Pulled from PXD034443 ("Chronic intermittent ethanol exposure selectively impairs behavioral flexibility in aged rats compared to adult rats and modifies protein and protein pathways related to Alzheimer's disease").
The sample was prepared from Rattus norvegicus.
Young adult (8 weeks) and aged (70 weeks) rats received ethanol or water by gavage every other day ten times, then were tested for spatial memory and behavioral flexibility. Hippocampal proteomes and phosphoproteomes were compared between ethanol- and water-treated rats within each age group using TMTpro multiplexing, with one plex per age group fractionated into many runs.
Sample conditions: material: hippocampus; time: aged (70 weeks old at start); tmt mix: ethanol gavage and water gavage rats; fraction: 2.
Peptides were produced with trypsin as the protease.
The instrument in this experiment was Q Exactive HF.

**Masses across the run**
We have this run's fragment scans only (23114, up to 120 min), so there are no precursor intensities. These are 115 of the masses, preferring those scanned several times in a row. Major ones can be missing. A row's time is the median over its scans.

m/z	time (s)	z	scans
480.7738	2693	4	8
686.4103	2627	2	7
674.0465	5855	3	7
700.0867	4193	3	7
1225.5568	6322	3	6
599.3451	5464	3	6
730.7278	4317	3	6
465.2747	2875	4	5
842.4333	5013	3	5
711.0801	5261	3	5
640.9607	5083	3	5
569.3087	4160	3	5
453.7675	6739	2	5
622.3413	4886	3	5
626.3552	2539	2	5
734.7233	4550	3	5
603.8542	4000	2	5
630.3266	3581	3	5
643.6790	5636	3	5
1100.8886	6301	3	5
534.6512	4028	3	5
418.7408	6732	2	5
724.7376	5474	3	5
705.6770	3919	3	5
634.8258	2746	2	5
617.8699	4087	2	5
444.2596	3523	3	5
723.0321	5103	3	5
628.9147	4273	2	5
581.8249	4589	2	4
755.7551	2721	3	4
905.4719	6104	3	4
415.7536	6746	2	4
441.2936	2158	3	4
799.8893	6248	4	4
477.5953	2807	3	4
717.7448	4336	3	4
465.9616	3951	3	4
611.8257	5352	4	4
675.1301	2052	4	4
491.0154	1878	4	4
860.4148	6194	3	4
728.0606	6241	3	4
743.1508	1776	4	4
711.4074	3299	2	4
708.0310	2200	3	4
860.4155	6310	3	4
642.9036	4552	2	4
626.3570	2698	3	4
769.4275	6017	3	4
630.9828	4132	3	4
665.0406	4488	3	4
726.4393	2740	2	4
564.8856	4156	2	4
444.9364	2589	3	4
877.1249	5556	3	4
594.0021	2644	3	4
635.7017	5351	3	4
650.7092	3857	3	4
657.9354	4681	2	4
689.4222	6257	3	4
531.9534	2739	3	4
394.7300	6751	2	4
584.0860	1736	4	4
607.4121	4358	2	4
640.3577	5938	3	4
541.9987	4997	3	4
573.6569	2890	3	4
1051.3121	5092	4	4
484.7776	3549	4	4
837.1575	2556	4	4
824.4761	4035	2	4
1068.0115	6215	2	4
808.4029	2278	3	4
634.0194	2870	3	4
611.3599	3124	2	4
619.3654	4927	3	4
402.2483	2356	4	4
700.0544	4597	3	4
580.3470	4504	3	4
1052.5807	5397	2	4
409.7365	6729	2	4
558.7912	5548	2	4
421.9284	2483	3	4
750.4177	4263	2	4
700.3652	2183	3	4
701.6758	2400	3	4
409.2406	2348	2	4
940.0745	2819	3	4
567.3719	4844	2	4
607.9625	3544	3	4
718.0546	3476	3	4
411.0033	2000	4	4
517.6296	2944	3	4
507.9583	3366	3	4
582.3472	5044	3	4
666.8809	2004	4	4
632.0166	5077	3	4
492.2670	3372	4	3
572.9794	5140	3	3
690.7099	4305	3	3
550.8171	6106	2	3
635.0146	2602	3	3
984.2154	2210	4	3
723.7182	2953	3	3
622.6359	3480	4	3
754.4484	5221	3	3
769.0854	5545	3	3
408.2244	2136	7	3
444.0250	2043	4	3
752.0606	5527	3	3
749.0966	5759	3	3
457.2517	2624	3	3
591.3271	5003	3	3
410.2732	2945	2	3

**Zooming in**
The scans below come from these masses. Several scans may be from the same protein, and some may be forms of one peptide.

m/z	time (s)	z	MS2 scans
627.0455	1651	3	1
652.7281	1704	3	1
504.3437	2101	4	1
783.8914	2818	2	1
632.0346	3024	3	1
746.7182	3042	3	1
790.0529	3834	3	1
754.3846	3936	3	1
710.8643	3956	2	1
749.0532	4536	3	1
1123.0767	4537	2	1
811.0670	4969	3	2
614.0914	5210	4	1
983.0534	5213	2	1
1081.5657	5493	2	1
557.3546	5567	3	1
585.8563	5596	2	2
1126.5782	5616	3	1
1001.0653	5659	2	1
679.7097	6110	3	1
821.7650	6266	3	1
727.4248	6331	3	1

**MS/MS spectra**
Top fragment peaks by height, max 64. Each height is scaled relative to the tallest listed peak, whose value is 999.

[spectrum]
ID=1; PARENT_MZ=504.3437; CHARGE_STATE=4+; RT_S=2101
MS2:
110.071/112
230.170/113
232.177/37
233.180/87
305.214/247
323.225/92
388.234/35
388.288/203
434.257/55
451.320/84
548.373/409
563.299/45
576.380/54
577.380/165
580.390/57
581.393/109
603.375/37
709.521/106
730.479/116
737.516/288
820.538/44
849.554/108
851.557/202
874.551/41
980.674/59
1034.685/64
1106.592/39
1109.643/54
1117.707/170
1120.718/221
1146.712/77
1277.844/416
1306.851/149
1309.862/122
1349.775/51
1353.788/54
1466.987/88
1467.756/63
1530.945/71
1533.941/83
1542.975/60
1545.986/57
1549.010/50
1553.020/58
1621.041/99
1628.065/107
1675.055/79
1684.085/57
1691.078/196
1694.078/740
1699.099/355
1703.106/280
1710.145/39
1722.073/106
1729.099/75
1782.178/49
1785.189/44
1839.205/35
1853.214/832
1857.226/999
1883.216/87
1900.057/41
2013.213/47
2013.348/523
Ions assigned:
* 451.320 = y1
* 548.373 = y2
* 980.674 = y3
* 1277.844 = y6
* 737.516 = b1
* 1034.685 = b4
* 1466.987 = b5
* 709.521 = a1
* 305.214 = whole tag
Likeliest peptide: [TMTpro]-K[TMTpro]PTVK[TMTpro]PK[TMTpro]
ID confidence: high
Could also be: none
Source protein: HECT domain E3 ubiquitin protein ligase 4 (Hectd4, A0A8I5ZZM0)

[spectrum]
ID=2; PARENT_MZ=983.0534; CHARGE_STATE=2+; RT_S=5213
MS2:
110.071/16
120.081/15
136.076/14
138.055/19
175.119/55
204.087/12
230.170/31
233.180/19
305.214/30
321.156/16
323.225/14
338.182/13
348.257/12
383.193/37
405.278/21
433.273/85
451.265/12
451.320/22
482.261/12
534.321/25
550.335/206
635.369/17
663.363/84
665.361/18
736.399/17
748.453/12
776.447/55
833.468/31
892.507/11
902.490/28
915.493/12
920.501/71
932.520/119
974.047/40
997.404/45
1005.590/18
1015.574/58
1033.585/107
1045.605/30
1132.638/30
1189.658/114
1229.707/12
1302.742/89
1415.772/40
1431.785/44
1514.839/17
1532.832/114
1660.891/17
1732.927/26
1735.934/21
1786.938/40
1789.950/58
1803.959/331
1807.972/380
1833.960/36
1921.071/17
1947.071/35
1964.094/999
Ions assigned:
* 175.119 = y1
* 338.182 = y2
* 451.265 = y3
* 550.335 = y4
* 665.361 = y5
* 736.399 = y6
* 932.520 = y8
* 1045.605 = y9
* 1132.638 = y10
* 1189.658 = y11
* 1302.742 = y12
* 1431.785 = y13
* 1532.832 = y14
* 433.273 = b1
* 534.321 = b2
* 663.363 = b3
* 776.447 = b4
* 833.468 = b5
* 920.501 = b6
* 1033.585 = b7
* 1229.707 = b9
* 1415.772 = b11
* 1514.839 = b12
* 321.156 = y2-NH3
* 915.493 = y8-NH3
* 902.490 = b6-H2O
* 1015.574 = b7-H2O
* 405.278 = a1
* 635.369 = a3
* 748.453 = a4
* 892.507 = a6
* 1005.590 = a7
* 974.047 = precursor-H2O²⁺
* 383.193 = internal PVAD
* 482.261 = internal PVADV
* 136.076 = imm Y
* 305.214 = whole tag
Likeliest peptide: [TMTpro]-QTELGSLPVADVLYR
ID confidence: high
Could also be: none
Source protein: HECT domain E3 ubiquitin protein ligase 4 (Hectd4, A0A8I5ZZM0)

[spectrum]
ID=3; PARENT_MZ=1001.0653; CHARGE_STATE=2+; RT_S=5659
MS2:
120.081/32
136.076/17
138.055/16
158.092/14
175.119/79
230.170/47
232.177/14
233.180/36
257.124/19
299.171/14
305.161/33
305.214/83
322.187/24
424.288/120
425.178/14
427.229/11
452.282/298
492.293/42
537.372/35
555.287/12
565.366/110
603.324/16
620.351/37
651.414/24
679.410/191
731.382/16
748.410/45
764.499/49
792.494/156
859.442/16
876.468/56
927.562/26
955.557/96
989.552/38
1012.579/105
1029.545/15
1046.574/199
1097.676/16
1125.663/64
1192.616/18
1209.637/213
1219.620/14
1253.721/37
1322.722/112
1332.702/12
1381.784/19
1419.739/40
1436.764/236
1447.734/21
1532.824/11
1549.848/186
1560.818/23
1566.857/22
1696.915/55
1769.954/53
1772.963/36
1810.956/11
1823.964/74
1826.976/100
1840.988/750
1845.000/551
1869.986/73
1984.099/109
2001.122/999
Ions assigned:
* 175.119 = y1
* 322.187 = y2
* 492.293 = y4
* 620.351 = y5
* 748.410 = y6
* 876.468 = y7
* 989.552 = y8
* 1046.574 = y9
* 1209.637 = y10
* 1322.722 = y11
* 1436.764 = y12
* 1549.848 = y13
* 452.282 = b1
* 565.366 = b2
* 679.410 = b3
* 792.494 = b4
* 955.557 = b5
* 1012.579 = b6
* 1125.663 = b7
* 1253.721 = b8
* 1381.784 = b9
* 1566.857 = b11
* 158.092 = y1-NH3
* 305.161 = y2-NH3
* 603.324 = y5-NH3
* 731.382 = y6-NH3
* 859.442 = y7-NH3
* 1029.545 = y9-NH3
* 1192.616 = y10-NH3
* 1419.739 = y12-NH3
* 1532.824 = y13-NH3
* 424.288 = a1
* 537.372 = a2
* 651.414 = a3
* 764.499 = a4
* 927.562 = a5
* 2001.122 = precursor
* 257.124 = internal QQ
* 299.171 = internal GLQ
* 427.229 = internal GLQQ
* 120.081 = imm F
* 136.076 = imm Y
* 305.214 = whole tag
Likeliest peptide: [TMTpro]-FINLYGLQQQGIFR
ID confidence: high
Could also be: none
Source protein: SLIT-ROBO Rho GTPase activating protein 3 (Srgap3, A0A8I6GHT9)

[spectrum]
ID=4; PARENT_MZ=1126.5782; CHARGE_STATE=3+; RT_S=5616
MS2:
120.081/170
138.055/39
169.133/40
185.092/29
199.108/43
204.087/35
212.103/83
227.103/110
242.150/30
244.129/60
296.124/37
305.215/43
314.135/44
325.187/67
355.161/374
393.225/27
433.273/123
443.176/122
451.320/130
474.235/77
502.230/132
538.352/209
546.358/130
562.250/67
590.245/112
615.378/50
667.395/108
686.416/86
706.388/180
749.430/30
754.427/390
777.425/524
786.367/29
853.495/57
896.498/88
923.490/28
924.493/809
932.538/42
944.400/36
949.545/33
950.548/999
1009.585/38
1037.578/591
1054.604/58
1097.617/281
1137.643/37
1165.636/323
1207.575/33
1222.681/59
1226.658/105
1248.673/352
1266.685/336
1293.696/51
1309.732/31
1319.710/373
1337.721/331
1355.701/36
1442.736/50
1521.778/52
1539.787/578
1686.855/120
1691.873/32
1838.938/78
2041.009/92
Ions assigned:
* 451.320 = y1
* 538.352 = y2
* 667.395 = y3
* 754.427 = y4
* 853.495 = y5
* 950.548 = y6
* 1097.617 = y7
* 1226.658 = y8
* 1355.701 = y9
* 1442.736 = y10
* 1539.787 = y11
* 1686.855 = y12
* 2041.009 = y15
* 433.273 = b1
* 546.358 = b2
* 706.388 = b3
* 777.425 = b4
* 924.493 = b5
* 1037.578 = b6
* 1165.636 = b7
* 1266.685 = b8
* 1337.721 = b9
* 1691.873 = b12
* 1838.938 = b13
* 932.538 = y6-H2O
* 1521.778 = y11-H2O
* 1248.673 = b8-H2O
* 1319.710 = b9-H2O
* 749.430 = a4
* 896.498 = a5
* 1009.585 = a6
* 1137.643 = a7
* 1309.732 = a9
* 185.092 = internal PS
* 199.108 = internal PE-CO
* 227.103 = internal PE
* 242.150 = internal LQ
* 296.124 = internal PSE-H2O
* 314.135 = internal PSE
* 355.161 = internal PEQ
* 443.176 = internal PSEE
* 502.230 = internal PEQF
* 590.245 = internal PSEEF
* 120.081 = imm F
* 305.215 = whole tag
Likeliest peptide: [TMTpro]-QIC[Carbamidomethyl]AFLQTAPEQFPSEEFPVSESK[TMTpro]
ID confidence: high
Could also be: none
Source protein: HECT domain E3 ubiquitin protein ligase 4 (Hectd4, A0A8I5ZZM0)

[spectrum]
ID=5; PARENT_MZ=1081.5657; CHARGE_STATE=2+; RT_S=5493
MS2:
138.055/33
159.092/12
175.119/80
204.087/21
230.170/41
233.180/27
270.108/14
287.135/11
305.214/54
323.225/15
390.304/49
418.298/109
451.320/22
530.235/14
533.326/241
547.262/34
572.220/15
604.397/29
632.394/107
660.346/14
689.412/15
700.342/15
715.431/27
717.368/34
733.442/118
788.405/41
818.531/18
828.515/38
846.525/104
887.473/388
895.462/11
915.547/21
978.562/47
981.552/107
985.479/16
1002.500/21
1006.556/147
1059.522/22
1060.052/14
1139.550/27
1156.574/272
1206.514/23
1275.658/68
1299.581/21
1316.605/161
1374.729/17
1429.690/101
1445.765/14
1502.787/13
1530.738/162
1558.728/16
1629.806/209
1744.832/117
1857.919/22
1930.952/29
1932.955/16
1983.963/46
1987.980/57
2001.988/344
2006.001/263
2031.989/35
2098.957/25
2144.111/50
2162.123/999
Ions assigned:
* 175.119 = y1
* 547.262 = y4
* 660.346 = y5
* 717.368 = y6
* 788.405 = y7
* 887.473 = y8
* 1002.500 = y9
* 1059.522 = y10
* 1156.574 = y11
* 1316.605 = y12
* 1429.690 = y13
* 1530.738 = y14
* 1629.806 = y15
* 1744.832 = y16
* 418.298 = b1
* 533.326 = b2
* 632.394 = b3
* 733.442 = b4
* 846.525 = b5
* 1006.556 = b6
* 1275.658 = b9
* 1374.729 = b10
* 1445.765 = b11
* 1502.787 = b12
* 287.135 = y2-NH3
* 530.235 = y4-NH3
* 700.342 = y6-NH3
* 985.479 = y9-NH3
* 1139.550 = y11-NH3
* 1299.581 = y12-NH3
* 715.431 = b4-H2O
* 828.515 = b5-H2O
* 390.304 = a1
* 604.397 = a3
* 818.531 = a5
* 978.562 = a6
* 2162.123 = precursor
* 270.108 = internal PGD
* 159.092 = imm W
* 305.214 = whole tag
Likeliest peptide: [TMTpro]-LDVTLC[Carbamidomethyl]PGDVAGIGWER
ID confidence: high
Could also be: none
Source protein: HECT domain E3 ubiquitin protein ligase 4 (Hectd4, A0A8I5ZZM0)

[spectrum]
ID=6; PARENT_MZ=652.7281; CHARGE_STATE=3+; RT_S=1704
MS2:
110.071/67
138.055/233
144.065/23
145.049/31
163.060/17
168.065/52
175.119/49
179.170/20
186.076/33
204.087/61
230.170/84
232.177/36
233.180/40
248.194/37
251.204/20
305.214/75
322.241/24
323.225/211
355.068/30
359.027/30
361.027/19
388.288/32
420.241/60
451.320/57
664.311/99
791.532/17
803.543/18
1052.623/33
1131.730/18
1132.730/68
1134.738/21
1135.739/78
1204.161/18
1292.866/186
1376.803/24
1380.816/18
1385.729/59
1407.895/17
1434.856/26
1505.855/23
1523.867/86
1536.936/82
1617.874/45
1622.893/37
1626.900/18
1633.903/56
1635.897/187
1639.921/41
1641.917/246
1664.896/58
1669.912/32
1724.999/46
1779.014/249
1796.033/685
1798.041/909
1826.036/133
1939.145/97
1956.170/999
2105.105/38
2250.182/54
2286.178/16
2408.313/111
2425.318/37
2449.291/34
Ions assigned:
* 451.320 = y1
* 803.543 = y4
* 1292.866 = y6
* 1407.895 = y7
* 1536.936 = y8
* 420.241 = b1
* 664.311 = b3
* 1505.855 = b8
* 1956.170 = precursor
* 305.214 = whole tag
Likeliest peptide: [TMTpro]-DEDGK[TMTpro]PVRK[TMTpro]
ID confidence: fairly high
Could also be: none
Source protein: Inverted formin 2 (Inf2, A0ABK0LVR6)

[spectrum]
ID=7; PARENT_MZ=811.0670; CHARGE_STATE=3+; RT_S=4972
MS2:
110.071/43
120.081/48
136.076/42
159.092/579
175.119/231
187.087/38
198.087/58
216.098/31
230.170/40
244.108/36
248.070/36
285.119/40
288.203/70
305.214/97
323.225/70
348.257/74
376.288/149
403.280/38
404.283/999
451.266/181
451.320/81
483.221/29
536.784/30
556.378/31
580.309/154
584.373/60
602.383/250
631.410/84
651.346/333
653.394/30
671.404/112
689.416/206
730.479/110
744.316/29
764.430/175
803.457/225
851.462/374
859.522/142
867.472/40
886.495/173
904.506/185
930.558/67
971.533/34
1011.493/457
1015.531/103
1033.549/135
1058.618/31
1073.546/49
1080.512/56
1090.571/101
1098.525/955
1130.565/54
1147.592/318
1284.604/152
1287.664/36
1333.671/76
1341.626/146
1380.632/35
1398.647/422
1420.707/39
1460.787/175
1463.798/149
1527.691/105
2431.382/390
Ions assigned:
* 175.119 = y1
* 288.203 = y2
* 451.266 = y3
* 580.309 = y4
* 651.346 = y5
* 764.430 = y6
* 851.462 = y7
* 1011.493 = y8
* 1098.525 = y9
* 1284.604 = y10
* 1341.626 = y11
* 1398.647 = y12
* 1527.691 = y13
* 404.283 = b1
* 602.383 = b3
* 689.416 = b4
* 803.457 = b5
* 904.506 = b6
* 1033.549 = b7
* 1090.571 = b8
* 1147.592 = b9
* 1333.671 = b10
* 1420.707 = b11
* 1080.512 = y9-H2O
* 1380.632 = y12-H2O
* 584.373 = b3-H2O
* 671.404 = b4-H2O
* 886.495 = b6-H2O
* 1015.531 = b7-H2O
* 1073.546 = b8-NH3
* 1130.565 = b9-NH3
* 376.288 = a1
* 198.087 = internal NT-H2O
* 216.098 = internal NT
* 244.108 = internal GW
* 248.070 = internal SC[Carbamidomethyl]
* 136.076 = imm Y
* 159.092 = imm W
* 305.214 = whole tag
Likeliest peptide: [TMTpro]-VPTSNTEGGWSC[Carbamidomethyl]SLAEYIR
ID confidence: high
Could also be: none
Source protein: E3 ubiquitin-protein ligase UBR4 (Ubr4, Q2TL32)

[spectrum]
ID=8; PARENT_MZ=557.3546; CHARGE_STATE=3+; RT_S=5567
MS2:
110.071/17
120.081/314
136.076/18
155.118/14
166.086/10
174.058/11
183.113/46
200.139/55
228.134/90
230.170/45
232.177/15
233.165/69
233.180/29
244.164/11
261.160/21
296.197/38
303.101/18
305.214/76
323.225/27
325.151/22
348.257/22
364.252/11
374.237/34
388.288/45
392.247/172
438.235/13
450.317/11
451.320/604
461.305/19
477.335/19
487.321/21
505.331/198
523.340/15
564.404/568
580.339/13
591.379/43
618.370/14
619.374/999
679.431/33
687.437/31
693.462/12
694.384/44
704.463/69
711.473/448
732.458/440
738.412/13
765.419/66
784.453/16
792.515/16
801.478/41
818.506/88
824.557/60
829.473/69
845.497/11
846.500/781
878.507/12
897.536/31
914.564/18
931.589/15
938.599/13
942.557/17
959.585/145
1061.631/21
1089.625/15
Ions assigned:
* 451.320 = y1
* 564.404 = y2
* 711.473 = y3
* 824.557 = y4
* 938.599 = y5
* 392.247 = b1
* 505.331 = b2
* 619.374 = b3
* 732.458 = b4
* 846.500 = b5
* 959.585 = b6
* 693.462 = y3-H2O
* 487.321 = b2-H2O
* 829.473 = b5-NH3
* 942.557 = b6-NH3
* 1089.625 = b7-NH3
* 364.252 = a1
* 477.335 = a2
* 591.379 = a3
* 704.463 = a4
* 818.506 = a5
* 931.589 = a6
* 200.139 = internal LN-CO
* 228.134 = internal LN
* 233.165 = internal IF-CO
* 261.160 = internal IF
* 120.081 = imm F
* 305.214 = whole tag
Likeliest peptide: [TMTpro]-SLNLNIFLK[TMTpro]
ID confidence: high
Could also be: none
Source protein: Inverted formin 2 (Inf2, A0ABK0LVR6)

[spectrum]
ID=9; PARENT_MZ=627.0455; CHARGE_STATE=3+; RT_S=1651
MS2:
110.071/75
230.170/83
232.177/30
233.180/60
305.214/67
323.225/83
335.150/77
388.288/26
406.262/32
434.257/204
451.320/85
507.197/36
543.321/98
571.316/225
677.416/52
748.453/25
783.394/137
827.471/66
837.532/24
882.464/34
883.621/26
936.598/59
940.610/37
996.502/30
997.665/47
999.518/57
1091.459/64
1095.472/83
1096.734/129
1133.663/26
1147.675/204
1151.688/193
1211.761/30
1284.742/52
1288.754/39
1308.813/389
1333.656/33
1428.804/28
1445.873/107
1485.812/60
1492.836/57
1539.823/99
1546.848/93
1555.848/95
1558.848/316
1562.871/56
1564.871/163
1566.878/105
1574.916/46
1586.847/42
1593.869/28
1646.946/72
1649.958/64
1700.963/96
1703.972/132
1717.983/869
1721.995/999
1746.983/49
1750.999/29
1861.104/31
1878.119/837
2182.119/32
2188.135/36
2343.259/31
Ions assigned:
* 451.320 = y1
* 883.621 = y2
* 997.665 = y3
* 1096.734 = y4
* 1211.761 = y5
* 1308.813 = y6
* 1445.873 = y7
* 434.257 = b1
* 571.316 = b2
* 783.394 = b4
* 882.464 = b5
* 996.502 = b6
* 1428.804 = b7
* 406.262 = a1
* 543.321 = a2
* 110.071 = imm H
* 305.214 = whole tag
Likeliest peptide: [TMTpro]-EHPDVNK[TMTpro]K[TMTpro]
ID confidence: high
Could also be: none
Source protein: E3 ubiquitin-protein ligase UBR4 (Ubr4, Q2TL32)

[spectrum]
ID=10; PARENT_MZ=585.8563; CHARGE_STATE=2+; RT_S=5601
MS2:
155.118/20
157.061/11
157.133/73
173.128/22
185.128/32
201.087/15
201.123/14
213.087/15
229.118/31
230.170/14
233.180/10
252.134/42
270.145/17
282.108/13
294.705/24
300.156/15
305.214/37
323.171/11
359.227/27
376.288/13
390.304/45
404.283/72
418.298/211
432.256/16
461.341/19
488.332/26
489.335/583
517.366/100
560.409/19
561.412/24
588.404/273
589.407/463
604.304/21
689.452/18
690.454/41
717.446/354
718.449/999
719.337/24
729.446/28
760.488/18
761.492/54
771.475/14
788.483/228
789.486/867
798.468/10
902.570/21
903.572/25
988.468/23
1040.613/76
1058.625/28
Ions assigned: none made
Likeliest peptide: unknown

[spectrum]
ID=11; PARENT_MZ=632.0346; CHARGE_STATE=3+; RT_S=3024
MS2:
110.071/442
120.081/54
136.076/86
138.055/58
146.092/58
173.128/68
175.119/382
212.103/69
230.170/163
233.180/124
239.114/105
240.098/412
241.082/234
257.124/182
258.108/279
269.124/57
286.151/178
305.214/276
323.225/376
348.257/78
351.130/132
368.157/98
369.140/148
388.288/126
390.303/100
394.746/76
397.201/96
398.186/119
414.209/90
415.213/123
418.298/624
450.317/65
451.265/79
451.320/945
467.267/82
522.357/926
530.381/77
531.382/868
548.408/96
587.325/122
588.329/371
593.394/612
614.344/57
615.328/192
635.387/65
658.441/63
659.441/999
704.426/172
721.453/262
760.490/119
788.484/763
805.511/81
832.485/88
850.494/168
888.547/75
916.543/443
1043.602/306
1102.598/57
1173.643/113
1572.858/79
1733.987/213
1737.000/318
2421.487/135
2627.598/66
Ions assigned:
* 451.320 = y1
* 522.357 = y2
* 593.394 = y3
* 721.453 = y4
* 850.494 = y5
* 418.298 = b1
* 531.382 = b2
* 659.441 = b3
* 788.484 = b4
* 916.543 = b5
* 1173.643 = b7
* 704.426 = y4-NH3
* 832.485 = y5-H2O
* 390.303 = a1
* 760.490 = a4
* 888.547 = a5
* 240.098 = internal QE-H2O
* 257.124 = internal QQ
* 258.108 = internal QE
* 305.214 = whole tag
Likeliest peptide: [TMTpro]-LLQEQQEQAAK[TMTpro]
ID confidence: high
Could also be: none
Source protein: Rat GCP360 (Golgb1, Q63714)

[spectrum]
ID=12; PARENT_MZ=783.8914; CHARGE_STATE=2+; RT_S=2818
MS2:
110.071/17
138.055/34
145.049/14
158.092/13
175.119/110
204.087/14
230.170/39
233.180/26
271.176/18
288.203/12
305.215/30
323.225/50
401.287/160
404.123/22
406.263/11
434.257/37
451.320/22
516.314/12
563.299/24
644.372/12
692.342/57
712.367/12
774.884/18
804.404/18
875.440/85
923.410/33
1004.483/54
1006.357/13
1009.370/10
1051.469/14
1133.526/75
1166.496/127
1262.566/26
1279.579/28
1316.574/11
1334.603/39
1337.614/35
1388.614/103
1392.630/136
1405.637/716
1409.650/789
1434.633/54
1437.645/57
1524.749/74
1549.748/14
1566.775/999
Ions assigned:
* 175.119 = y1
* 288.203 = y2
* 401.287 = y3
* 516.314 = y4
* 644.372 = y5
* 804.404 = y6
* 875.440 = y7
* 1004.483 = y8
* 1133.526 = y9
* 434.257 = b1
* 563.299 = b2
* 692.342 = b3
* 923.410 = b5
* 1051.469 = b6
* 1166.496 = b7
* 1279.579 = b8
* 158.092 = y1-NH3
* 271.176 = y2-NH3
* 406.263 = a1
* 774.884 = precursor-H2O²⁺
* 1566.775 = precursor
* 404.123 = internal C[Carbamidomethyl]QD
* 305.215 = whole tag
Likeliest peptide: [TMTpro]-EEEAC[Carbamidomethyl]QDLLR
ID confidence: high
Could also be: none
Source protein: HECT domain E3 ubiquitin protein ligase 4 (Hectd4, A0A8I5ZZM0)

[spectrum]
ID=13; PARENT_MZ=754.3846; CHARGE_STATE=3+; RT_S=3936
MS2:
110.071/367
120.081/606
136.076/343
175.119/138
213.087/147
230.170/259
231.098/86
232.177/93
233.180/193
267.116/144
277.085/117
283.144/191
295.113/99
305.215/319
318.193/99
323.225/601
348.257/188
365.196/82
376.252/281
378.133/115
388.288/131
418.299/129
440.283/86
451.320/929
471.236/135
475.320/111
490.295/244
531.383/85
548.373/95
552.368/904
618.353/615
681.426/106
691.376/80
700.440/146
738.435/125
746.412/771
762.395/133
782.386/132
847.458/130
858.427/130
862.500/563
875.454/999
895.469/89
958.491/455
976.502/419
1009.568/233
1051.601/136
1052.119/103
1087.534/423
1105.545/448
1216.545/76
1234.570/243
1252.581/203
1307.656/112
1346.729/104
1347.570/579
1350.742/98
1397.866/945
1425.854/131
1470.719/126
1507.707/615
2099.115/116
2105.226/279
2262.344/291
Ions assigned:
* 451.320 = y1
* 552.368 = y2
* 862.500 = y4
* 1009.568 = y5
* 376.252 = b1
* 490.295 = b2
* 618.353 = b3
* 746.412 = b4
* 875.454 = b5
* 976.502 = b6
* 1105.545 = b7
* 1252.581 = b8
* 681.426 = y3-H2O
* 858.427 = b5-NH3
* 958.491 = b6-H2O
* 1087.534 = b7-H2O
* 1234.570 = b8-H2O
* 348.257 = a1
* 847.458 = a5
* 213.087 = internal ET-H2O
* 231.098 = internal ET
* 267.116 = internal M[Oxidation]F-CO
* 277.085 = internal EM[Oxidation]
* 295.113 = internal M[Oxidation]F
* 378.133 = internal TEM[Oxidation]
* 120.081 = imm F
* 136.076 = imm Y
* 305.215 = whole tag
Likeliest peptide: [TMTpro]-ANQQETEM[Oxidation]FYFTK[TMTpro]
ID confidence: high
Could also be: none
Source protein: SLIT-ROBO Rho GTPase activating protein 3 (Srgap3, A0A8I6GHT9)

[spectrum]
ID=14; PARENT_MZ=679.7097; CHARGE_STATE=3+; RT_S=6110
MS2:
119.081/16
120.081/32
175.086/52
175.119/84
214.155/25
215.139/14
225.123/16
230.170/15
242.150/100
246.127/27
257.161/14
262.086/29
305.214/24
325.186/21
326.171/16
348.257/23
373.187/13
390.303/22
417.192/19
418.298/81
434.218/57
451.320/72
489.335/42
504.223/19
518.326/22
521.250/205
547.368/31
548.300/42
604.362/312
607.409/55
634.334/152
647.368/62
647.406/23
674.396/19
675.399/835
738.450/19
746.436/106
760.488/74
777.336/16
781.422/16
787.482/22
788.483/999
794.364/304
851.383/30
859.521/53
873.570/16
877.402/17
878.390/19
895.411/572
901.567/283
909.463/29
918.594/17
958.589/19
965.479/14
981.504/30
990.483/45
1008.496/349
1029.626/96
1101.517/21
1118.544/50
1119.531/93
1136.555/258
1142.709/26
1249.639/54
Ions assigned:
* 175.119 = y1
* 434.218 = y3
* 521.250 = y4
* 634.334 = y5
* 794.364 = y6
* 895.411 = y7
* 1008.496 = y8
* 1136.555 = y9
* 1249.639 = y10
* 418.298 = b1
* 489.335 = b2
* 604.362 = b3
* 675.399 = b4
* 788.483 = b5
* 901.567 = b6
* 1029.626 = b7
* 1142.709 = b8
* 257.161 = y2-NH3
* 417.192 = y3-NH3
* 504.223 = y4-NH3
* 777.336 = y6-NH3
* 877.402 = y7-H2O
* 878.390 = y7-NH3
* 990.483 = y8-H2O
* 1118.544 = y9-H2O
* 1119.531 = y9-NH3
* 390.303 = a1
* 647.406 = a4
* 760.488 = a5
* 873.570 = a6
* 214.155 = internal LQ-CO
* 215.139 = internal LT
* 242.150 = internal LQ
* 262.086 = internal TC[Carbamidomethyl]
* 305.214 = whole tag
Likeliest peptide: [TMTpro]-IADALLQLTC[Carbamidomethyl]ISC[Carbamidomethyl]VR
ID confidence: high
Could also be: none
Source protein: Inverted formin 2 (Inf2, A0ABK0LVR6)

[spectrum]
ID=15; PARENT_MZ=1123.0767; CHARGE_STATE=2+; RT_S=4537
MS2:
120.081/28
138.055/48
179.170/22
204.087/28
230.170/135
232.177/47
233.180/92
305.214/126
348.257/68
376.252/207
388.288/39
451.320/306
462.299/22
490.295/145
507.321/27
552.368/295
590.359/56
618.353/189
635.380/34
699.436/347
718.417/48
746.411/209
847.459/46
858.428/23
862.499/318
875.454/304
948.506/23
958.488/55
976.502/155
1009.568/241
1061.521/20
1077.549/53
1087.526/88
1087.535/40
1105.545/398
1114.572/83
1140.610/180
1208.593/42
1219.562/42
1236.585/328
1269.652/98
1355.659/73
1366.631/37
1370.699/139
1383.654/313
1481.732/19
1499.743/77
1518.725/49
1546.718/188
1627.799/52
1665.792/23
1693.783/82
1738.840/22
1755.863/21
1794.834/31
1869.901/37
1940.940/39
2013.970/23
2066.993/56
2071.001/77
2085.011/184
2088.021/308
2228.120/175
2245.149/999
Against scan 13, this peptide measures about 15.99 Da lighter. The peaks in common include that scan's b4, b5, b6, b7, y1, y2, y4 and y5. Shifted by that mass: scan 13's b8 to 1236.585.
Ions assigned:
* 451.320 = y1
* 552.368 = y2
* 699.436 = y3
* 862.499 = y4
* 1009.568 = y5
* 1140.610 = y6
* 1269.652 = y7
* 1370.699 = y8
* 1499.743 = y9
* 1627.799 = y10
* 1755.863 = y11
* 1869.901 = y12
* 376.252 = b1
* 490.295 = b2
* 618.353 = b3
* 746.411 = b4
* 875.454 = b5
* 976.502 = b6
* 1105.545 = b7
* 1236.585 = b8
* 1383.654 = b9
* 1546.718 = b10
* 1693.783 = b11
* 1794.834 = b12
* 1481.732 = y9-H2O
* 1738.840 = y11-NH3
* 858.428 = b5-NH3
* 958.488 = b6-H2O
* 1087.535 = b7-H2O
* 1219.562 = b8-NH3
* 1366.631 = b9-NH3
* 348.257 = a1
* 462.299 = a2
* 590.359 = a3
* 718.417 = a4
* 847.459 = a5
* 948.506 = a6
* 1077.549 = a7
* 1208.593 = a8
* 1355.659 = a9
* 1518.725 = a10
* 1665.792 = a11
* 1114.572 = precursor-NH3²⁺
* 2245.149 = precursor
* 120.081 = imm F
* 305.214 = whole tag
Likeliest peptide: [TMTpro]-ANQQETEMFYFTK[TMTpro]
ID confidence: high
Could also be: none
Source protein: SLIT-ROBO Rho GTPase activating protein 3 (Srgap3, A0A8I6GHT9)

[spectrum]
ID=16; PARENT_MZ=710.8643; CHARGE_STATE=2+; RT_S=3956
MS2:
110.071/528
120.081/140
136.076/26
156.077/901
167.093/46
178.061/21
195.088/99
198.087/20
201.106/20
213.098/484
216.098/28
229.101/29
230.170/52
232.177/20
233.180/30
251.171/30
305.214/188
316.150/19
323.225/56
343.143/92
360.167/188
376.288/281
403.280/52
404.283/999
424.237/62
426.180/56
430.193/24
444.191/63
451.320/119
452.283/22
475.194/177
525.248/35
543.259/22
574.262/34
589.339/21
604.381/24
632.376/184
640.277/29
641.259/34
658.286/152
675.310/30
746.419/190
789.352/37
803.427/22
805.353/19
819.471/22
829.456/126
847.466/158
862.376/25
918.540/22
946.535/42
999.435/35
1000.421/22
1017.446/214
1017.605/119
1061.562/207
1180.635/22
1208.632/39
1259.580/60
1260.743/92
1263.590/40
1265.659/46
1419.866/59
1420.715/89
Ions assigned:
* 156.077 = y1
* 213.098 = y2
* 360.167 = y3
* 475.194 = y4
* 574.262 = y5
* 675.310 = y6
* 789.352 = y7
* 1017.446 = y9
* 404.283 = b1
* 632.376 = b3
* 746.419 = b4
* 847.466 = b5
* 946.535 = b6
* 1061.562 = b7
* 1208.632 = b8
* 1265.659 = b9
* 195.088 = y2-H2O
* 999.435 = y9-H2O
* 1000.421 = y9-NH3
* 829.456 = b5-H2O
* 376.288 = a1
* 604.381 = a3
* 819.471 = a5
* 918.540 = a6
* 1180.635 = a8
* 1420.715 = precursor
* 198.087 = internal NT-H2O
* 201.106 = internal PM-CO
* 216.098 = internal NT
* 229.101 = internal PM
* 316.150 = internal TVD
* 343.143 = internal PMN
* 430.193 = internal NTVD
* 444.191 = internal PMNT
* 543.259 = internal PMNTV
* 658.286 = internal PMNTVD
* 110.071 = imm H
* 120.081 = imm F
* 305.214 = whole tag
Likeliest peptide: [TMTpro]-VPMNTVDFGH
ID confidence: high
Could also be: none
Source protein: Synaptotagmin-1 (Syt1, P21707)

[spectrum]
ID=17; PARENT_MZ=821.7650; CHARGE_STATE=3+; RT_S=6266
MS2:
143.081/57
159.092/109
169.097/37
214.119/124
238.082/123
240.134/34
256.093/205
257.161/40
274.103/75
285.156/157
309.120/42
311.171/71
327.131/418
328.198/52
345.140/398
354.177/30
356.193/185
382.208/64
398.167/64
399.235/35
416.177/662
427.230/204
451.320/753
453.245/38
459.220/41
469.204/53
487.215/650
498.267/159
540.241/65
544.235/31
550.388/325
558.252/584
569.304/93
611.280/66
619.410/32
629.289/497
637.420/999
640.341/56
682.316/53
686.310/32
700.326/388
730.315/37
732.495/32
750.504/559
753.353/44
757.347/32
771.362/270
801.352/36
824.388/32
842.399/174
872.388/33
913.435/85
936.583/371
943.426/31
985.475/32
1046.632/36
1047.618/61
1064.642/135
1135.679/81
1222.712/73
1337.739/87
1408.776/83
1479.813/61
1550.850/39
Ions assigned:
* 451.320 = y1
* 550.388 = y2
* 637.420 = y3
* 750.504 = y4
* 936.583 = y5
* 1064.642 = y6
* 1135.679 = y7
* 1222.712 = y8
* 1337.739 = y9
* 1408.776 = y10
* 1479.813 = y11
* 1550.850 = y12
* 274.103 = b3
* 345.140 = b4
* 416.177 = b5
* 487.215 = b6
* 558.252 = b7
* 629.289 = b8
* 700.326 = b9
* 771.362 = b10
* 842.399 = b11
* 913.435 = b12
* 619.410 = y3-H2O
* 732.495 = y4-H2O
* 1046.632 = y6-H2O
* 1047.618 = y6-NH3
* 256.093 = b3-H2O
* 327.131 = b4-H2O
* 398.167 = b5-H2O
* 469.204 = b6-H2O
* 540.241 = b7-H2O
* 611.280 = b8-H2O
* 682.316 = b9-H2O
* 753.353 = b10-H2O
* 824.388 = b11-H2O
* 459.220 = a6
* 143.081 = internal AA
* 214.119 = internal AAA
* 285.156 = internal AAAA
* 159.092 = imm W
Likeliest peptide: [Acetyl]-GSSAAAAAAAAAAAADSAQWLSVK[TMTpro]
ID confidence: high
Could also be: none
Source protein: HECT domain E3 ubiquitin protein ligase 4 (Hectd4, A0A8I5ZZM0)

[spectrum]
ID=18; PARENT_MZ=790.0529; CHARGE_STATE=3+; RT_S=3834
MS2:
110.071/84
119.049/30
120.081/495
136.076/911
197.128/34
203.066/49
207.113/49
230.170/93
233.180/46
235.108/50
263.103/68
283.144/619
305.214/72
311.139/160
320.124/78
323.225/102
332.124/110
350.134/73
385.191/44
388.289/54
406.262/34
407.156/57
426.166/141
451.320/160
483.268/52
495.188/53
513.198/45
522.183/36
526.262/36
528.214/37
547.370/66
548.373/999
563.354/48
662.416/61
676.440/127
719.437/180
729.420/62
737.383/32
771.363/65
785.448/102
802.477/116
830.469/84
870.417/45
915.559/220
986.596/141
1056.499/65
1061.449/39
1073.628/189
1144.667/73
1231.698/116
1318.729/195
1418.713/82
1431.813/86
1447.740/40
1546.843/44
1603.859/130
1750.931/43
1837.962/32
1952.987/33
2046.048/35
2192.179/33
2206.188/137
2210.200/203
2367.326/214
Ions assigned:
* 483.268 = y5
* 1061.449 = y11
* 406.262 = b1
* 737.383 = b4
* 305.214 = whole tag
Likeliest peptide: [TMTpro]-TPM[Oxidation]SVLQQTGGSMMDGPGPR at M+1
ID confidence: low
Could also be: none
Source protein: Serine/arginine repetitive matrix 2 (Srrm2, A0A8I6A2Y2), if the peptide is right

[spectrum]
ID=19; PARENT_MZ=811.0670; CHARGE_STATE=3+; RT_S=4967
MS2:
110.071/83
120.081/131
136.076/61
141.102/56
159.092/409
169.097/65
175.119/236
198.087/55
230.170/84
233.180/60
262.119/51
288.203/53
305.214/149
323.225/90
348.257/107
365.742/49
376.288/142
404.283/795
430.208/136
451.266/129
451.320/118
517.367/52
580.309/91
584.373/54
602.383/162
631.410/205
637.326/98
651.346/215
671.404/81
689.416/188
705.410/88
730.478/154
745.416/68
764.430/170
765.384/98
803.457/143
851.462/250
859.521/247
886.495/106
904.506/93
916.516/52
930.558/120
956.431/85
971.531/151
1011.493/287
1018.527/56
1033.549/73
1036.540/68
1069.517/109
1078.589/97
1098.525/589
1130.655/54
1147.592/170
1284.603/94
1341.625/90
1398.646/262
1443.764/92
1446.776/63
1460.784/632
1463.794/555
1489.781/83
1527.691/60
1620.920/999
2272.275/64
Same precursor as scan 7 and at about the same time. Shared peaks include scan 7's y6, y7, y8, y9, y10, y11, y12 and y13.
Ions assigned:
* 175.119 = y1
* 288.203 = y2
* 451.266 = y3
* 580.309 = y4
* 651.346 = y5
* 764.430 = y6
* 851.462 = y7
* 1011.493 = y8
* 1098.525 = y9
* 1284.603 = y10
* 1341.625 = y11
* 1398.646 = y12
* 1527.691 = y13
* 404.283 = b1
* 602.383 = b3
* 689.416 = b4
* 803.457 = b5
* 904.506 = b6
* 1033.549 = b7
* 1147.592 = b9
* 584.373 = b3-H2O
* 671.404 = b4-H2O
* 886.495 = b6-H2O
* 376.288 = a1
* 136.076 = imm Y
* 159.092 = imm W
* 305.214 = whole tag
Likeliest peptide: [TMTpro]-VPTSNTEGGWSC[Carbamidomethyl]SLAEYIR
ID confidence: high
Could also be: none
Source protein: E3 ubiquitin-protein ligase UBR4 (Ubr4, Q2TL32)

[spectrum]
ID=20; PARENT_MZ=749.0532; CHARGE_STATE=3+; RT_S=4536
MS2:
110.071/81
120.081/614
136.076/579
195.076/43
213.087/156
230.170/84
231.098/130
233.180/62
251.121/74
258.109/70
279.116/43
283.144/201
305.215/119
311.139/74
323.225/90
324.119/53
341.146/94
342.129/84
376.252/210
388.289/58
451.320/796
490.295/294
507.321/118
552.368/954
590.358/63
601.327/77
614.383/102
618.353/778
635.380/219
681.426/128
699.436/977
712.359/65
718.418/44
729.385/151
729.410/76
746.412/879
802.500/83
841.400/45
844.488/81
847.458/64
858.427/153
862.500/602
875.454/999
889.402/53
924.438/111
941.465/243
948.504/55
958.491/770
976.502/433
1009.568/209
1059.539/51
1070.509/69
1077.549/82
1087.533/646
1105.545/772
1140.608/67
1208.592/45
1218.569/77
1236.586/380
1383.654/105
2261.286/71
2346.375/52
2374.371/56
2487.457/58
Same neutral mass as scan 15, at another charge and at about the same time. The peaks in common include scan 15's b8, b9, y1, y2, y3, y4, y5 and y6.
Ions assigned:
* 451.320 = y1
* 552.368 = y2
* 699.436 = y3
* 862.500 = y4
* 1009.568 = y5
* 1140.608 = y6
* 376.252 = b1
* 490.295 = b2
* 618.353 = b3
* 746.412 = b4
* 875.454 = b5
* 976.502 = b6
* 1105.545 = b7
* 1236.586 = b8
* 1383.654 = b9
* 681.426 = y3-H2O
* 844.488 = y4-H2O
* 601.327 = b3-NH3
* 729.385 = b4-NH3
* 858.427 = b5-NH3
* 958.491 = b6-H2O
* 1087.533 = b7-H2O
* 1218.569 = b8-H2O
* 590.358 = a3
* 718.418 = a4
* 847.458 = a5
* 948.504 = a6
* 1077.549 = a7
* 1208.592 = a8
* 213.087 = internal ET-H2O
* 231.098 = internal ET
* 251.121 = internal MF-CO
* 258.109 = internal QE
* 279.116 = internal MF
* 283.144 = internal FY-CO
* 311.139 = internal FY
* 120.081 = imm F
* 136.076 = imm Y
* 305.215 = whole tag
Likeliest peptide: [TMTpro]-ANQQETEMFYFTK[TMTpro]
ID confidence: high
Could also be: none
Source protein: SLIT-ROBO Rho GTPase activating protein 3 (Srgap3, A0A8I6GHT9)

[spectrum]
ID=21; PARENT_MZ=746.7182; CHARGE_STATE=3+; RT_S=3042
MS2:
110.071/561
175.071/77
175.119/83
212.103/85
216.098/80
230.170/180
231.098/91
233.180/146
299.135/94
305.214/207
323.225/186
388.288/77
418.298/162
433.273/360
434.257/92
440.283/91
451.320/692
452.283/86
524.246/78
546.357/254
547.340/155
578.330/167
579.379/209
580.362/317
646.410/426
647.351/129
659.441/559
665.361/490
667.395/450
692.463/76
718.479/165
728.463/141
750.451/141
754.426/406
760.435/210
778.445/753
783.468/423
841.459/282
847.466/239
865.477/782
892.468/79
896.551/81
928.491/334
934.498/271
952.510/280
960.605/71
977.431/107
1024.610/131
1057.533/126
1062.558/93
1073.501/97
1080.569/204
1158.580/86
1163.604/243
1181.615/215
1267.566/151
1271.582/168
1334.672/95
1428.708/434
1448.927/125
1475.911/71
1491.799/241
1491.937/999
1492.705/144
Ions assigned:
* 451.320 = y1
* 580.362 = y2
* 667.395 = y3
* 754.426 = y4
* 841.459 = y5
* 928.491 = y6
* 1057.533 = y7
* 1158.580 = y8
* 418.298 = b1
* 578.330 = b2
* 665.361 = b3
* 778.445 = b4
* 865.477 = b5
* 952.510 = b6
* 1080.569 = b7
* 1181.615 = b8
* 647.351 = b3-H2O
* 760.435 = b4-H2O
* 847.466 = b5-H2O
* 934.498 = b6-H2O
* 1062.558 = b7-H2O
* 1163.604 = b8-H2O
* 750.451 = a4
* 175.071 = internal SS
* 216.098 = internal SQ
* 231.098 = internal TE
* 305.214 = whole tag
Likeliest peptide: [TMTpro]-LC[Carbamidomethyl]SLSSQTESSSSEK[TMTpro]
ID confidence: high
Could also be: none
Source protein: HECT domain E3 ubiquitin protein ligase 4 (Hectd4, A0A8I5ZZM0)

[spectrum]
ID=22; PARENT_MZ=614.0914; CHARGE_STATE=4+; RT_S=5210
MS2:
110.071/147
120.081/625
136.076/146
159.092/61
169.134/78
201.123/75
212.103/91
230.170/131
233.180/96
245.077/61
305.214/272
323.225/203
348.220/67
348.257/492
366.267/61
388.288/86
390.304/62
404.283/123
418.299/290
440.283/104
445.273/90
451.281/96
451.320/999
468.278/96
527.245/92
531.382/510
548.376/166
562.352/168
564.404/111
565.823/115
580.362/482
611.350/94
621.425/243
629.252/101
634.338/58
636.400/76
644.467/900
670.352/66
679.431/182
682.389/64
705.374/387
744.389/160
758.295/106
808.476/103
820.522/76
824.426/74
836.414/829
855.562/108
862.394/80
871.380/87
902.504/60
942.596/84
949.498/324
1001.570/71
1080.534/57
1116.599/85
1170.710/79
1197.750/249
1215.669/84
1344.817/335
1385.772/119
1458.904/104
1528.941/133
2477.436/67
Ions assigned:
* 451.320 = y1
* 580.362 = y2
* 679.431 = y3
* 808.476 = y4
* 418.299 = b1
* 531.382 = b2
* 644.467 = b3
* 855.562 = b5
* 942.596 = b6
* 562.352 = y2-H2O
* 390.304 = a1
* 629.252 = internal PNSSQD
* 305.214 = whole tag
Likeliest peptide: [TMTpro]-ILLPNSSQDELMEVEK[TMTpro]
ID confidence: high
Could also be: none
Source protein: Serine/arginine repetitive matrix 2 (Srrm2, A0A8I6A2Y2)

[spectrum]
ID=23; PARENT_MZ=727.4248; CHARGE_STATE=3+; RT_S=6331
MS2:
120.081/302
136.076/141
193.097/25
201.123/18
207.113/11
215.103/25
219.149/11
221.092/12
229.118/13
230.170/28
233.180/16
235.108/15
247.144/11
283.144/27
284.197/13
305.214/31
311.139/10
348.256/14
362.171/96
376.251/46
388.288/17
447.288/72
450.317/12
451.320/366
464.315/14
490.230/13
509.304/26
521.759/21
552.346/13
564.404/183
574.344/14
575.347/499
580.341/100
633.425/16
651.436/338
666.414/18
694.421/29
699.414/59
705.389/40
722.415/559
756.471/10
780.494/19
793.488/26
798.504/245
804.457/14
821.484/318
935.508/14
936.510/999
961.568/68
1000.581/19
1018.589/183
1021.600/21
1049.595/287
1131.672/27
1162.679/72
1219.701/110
Ions assigned:
* 451.320 = y1
* 564.404 = y2
* 651.436 = y3
* 798.504 = y4
* 961.568 = y5
* 1018.589 = y6
* 1131.672 = y7
* 376.251 = b1
* 447.288 = b2
* 575.347 = b3
* 722.415 = b4
* 821.484 = b5
* 936.510 = b6
* 1049.595 = b7
* 1162.679 = b8
* 1219.701 = b9
* 633.425 = y3-H2O
* 780.494 = y4-H2O
* 1000.581 = y6-H2O
* 705.389 = b4-NH3
* 804.457 = b5-NH3
* 348.256 = a1
* 694.421 = a4
* 793.488 = a5
* 1021.600 = a7
* 193.097 = internal GY-CO
* 201.123 = internal SL
* 207.113 = internal FS-CO
* 215.103 = internal VD
* 219.149 = internal FV-CO
* 221.092 = internal GY
* 229.118 = internal DL
* 235.108 = internal FS
* 247.144 = internal FV
* 283.144 = internal YF-CO
* 284.197 = internal LLG
* 311.139 = internal YF
* 362.171 = internal FVD
* 490.230 = internal QFVD
* 120.081 = imm F
* 136.076 = imm Y
* 305.214 = whole tag
Likeliest peptide: [TMTpro]-AAQFVDLLGYFSLK[TMTpro]
ID confidence: high
Could also be: none
Source protein: E3 ubiquitin-protein ligase UBR4 (Ubr4, Q2TL32)

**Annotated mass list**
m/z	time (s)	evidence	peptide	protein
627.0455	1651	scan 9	[TMTpro]-EHPDVNK[TMTpro]K[TMTpro]	Ubr4
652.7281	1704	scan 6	[TMTpro]-DEDGK[TMTpro]PVRK[TMTpro]	Inf2
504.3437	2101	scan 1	[TMTpro]-K[TMTpro]PTVK[TMTpro]PK[TMTpro]	Hectd4
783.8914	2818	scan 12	[TMTpro]-EEEAC[Carbamidomethyl]QDLLR	Hectd4
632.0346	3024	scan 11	[TMTpro]-LLQEQQEQAAK[TMTpro]	Golgb1
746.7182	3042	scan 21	[TMTpro]-LC[Carbamidomethyl]SLSSQTESSSSEK[TMTpro]	Hectd4
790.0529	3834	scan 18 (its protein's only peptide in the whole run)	[TMTpro]-TPM[Oxidation]SVLQQTGGSMMDGPGPR at M+1 (only a guess)	Srrm2, if the peptide is right (rests on one peptide)
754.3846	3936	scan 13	[TMTpro]-ANQQETEM[Oxidation]FYFTK[TMTpro]	Srgap3
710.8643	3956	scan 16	[TMTpro]-VPMNTVDFGH	Syt1
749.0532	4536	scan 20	[TMTpro]-ANQQETEMFYFTK[TMTpro]	Srgap3
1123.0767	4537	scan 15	[TMTpro]-ANQQETEMFYFTK[TMTpro]	Srgap3
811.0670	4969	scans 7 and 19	[TMTpro]-VPTSNTEGGWSC[Carbamidomethyl]SLAEYIR	Ubr4
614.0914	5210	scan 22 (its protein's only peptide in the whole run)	[TMTpro]-ILLPNSSQDELMEVEK[TMTpro]	Srrm2 (rests on one peptide)
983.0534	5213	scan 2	[TMTpro]-QTELGSLPVADVLYR	Hectd4
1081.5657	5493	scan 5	[TMTpro]-LDVTLC[Carbamidomethyl]PGDVAGIGWER	Hectd4
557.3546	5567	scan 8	[TMTpro]-SLNLNIFLK[TMTpro]	Inf2
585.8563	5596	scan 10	unlabelled	-
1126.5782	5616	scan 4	[TMTpro]-QIC[Carbamidomethyl]AFLQTAPEQFPSEEFPVSESK[TMTpro]	Hectd4
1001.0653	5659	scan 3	[TMTpro]-FINLYGLQQQGIFR	Srgap3
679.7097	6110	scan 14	[TMTpro]-IADALLQLTC[Carbamidomethyl]ISC[Carbamidomethyl]VR	Inf2
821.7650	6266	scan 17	[Acetyl]-GSSAAAAAAAAAAAADSAQWLSVK[TMTpro]	Hectd4
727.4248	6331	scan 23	[TMTpro]-AAQFVDLLGYFSLK[TMTpro]	Ubr4

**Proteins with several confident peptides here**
- Scans 1, 2, 4, 5, 12, 17 and 21: 7 peptides of HECT domain E3 ubiquitin protein ligase 4 (Hectd4, A0A8I5ZZM0). These scans cover residues 85-108, 332-346, 1308-1317, 1809-1823, 2571-2587, 3068-3091 and 3885-3891 of its 4506 residues.
- Scans 3, 13, 15 and 20: 2 peptides of SLIT-ROBO Rho GTPase activating protein 3 (Srgap3, A0A8I6GHT9). These scans cover residues 430-442 and 534-547 of its 1104 residues.
- Scans 6, 8 and 14: 3 peptides of Inverted formin 2 (Inf2, A0ABK0LVR6). These scans cover residues 117-131, 685-693 and 1001-1009 of its 1286 residues.
- Scans 7, 9, 19 and 23: 3 peptides of E3 ubiquitin-protein ligase UBR4 (Ubr4, Q2TL32). These scans cover residues 3476-3489, 4784-4791 and 5121-5139 of its 5194 residues.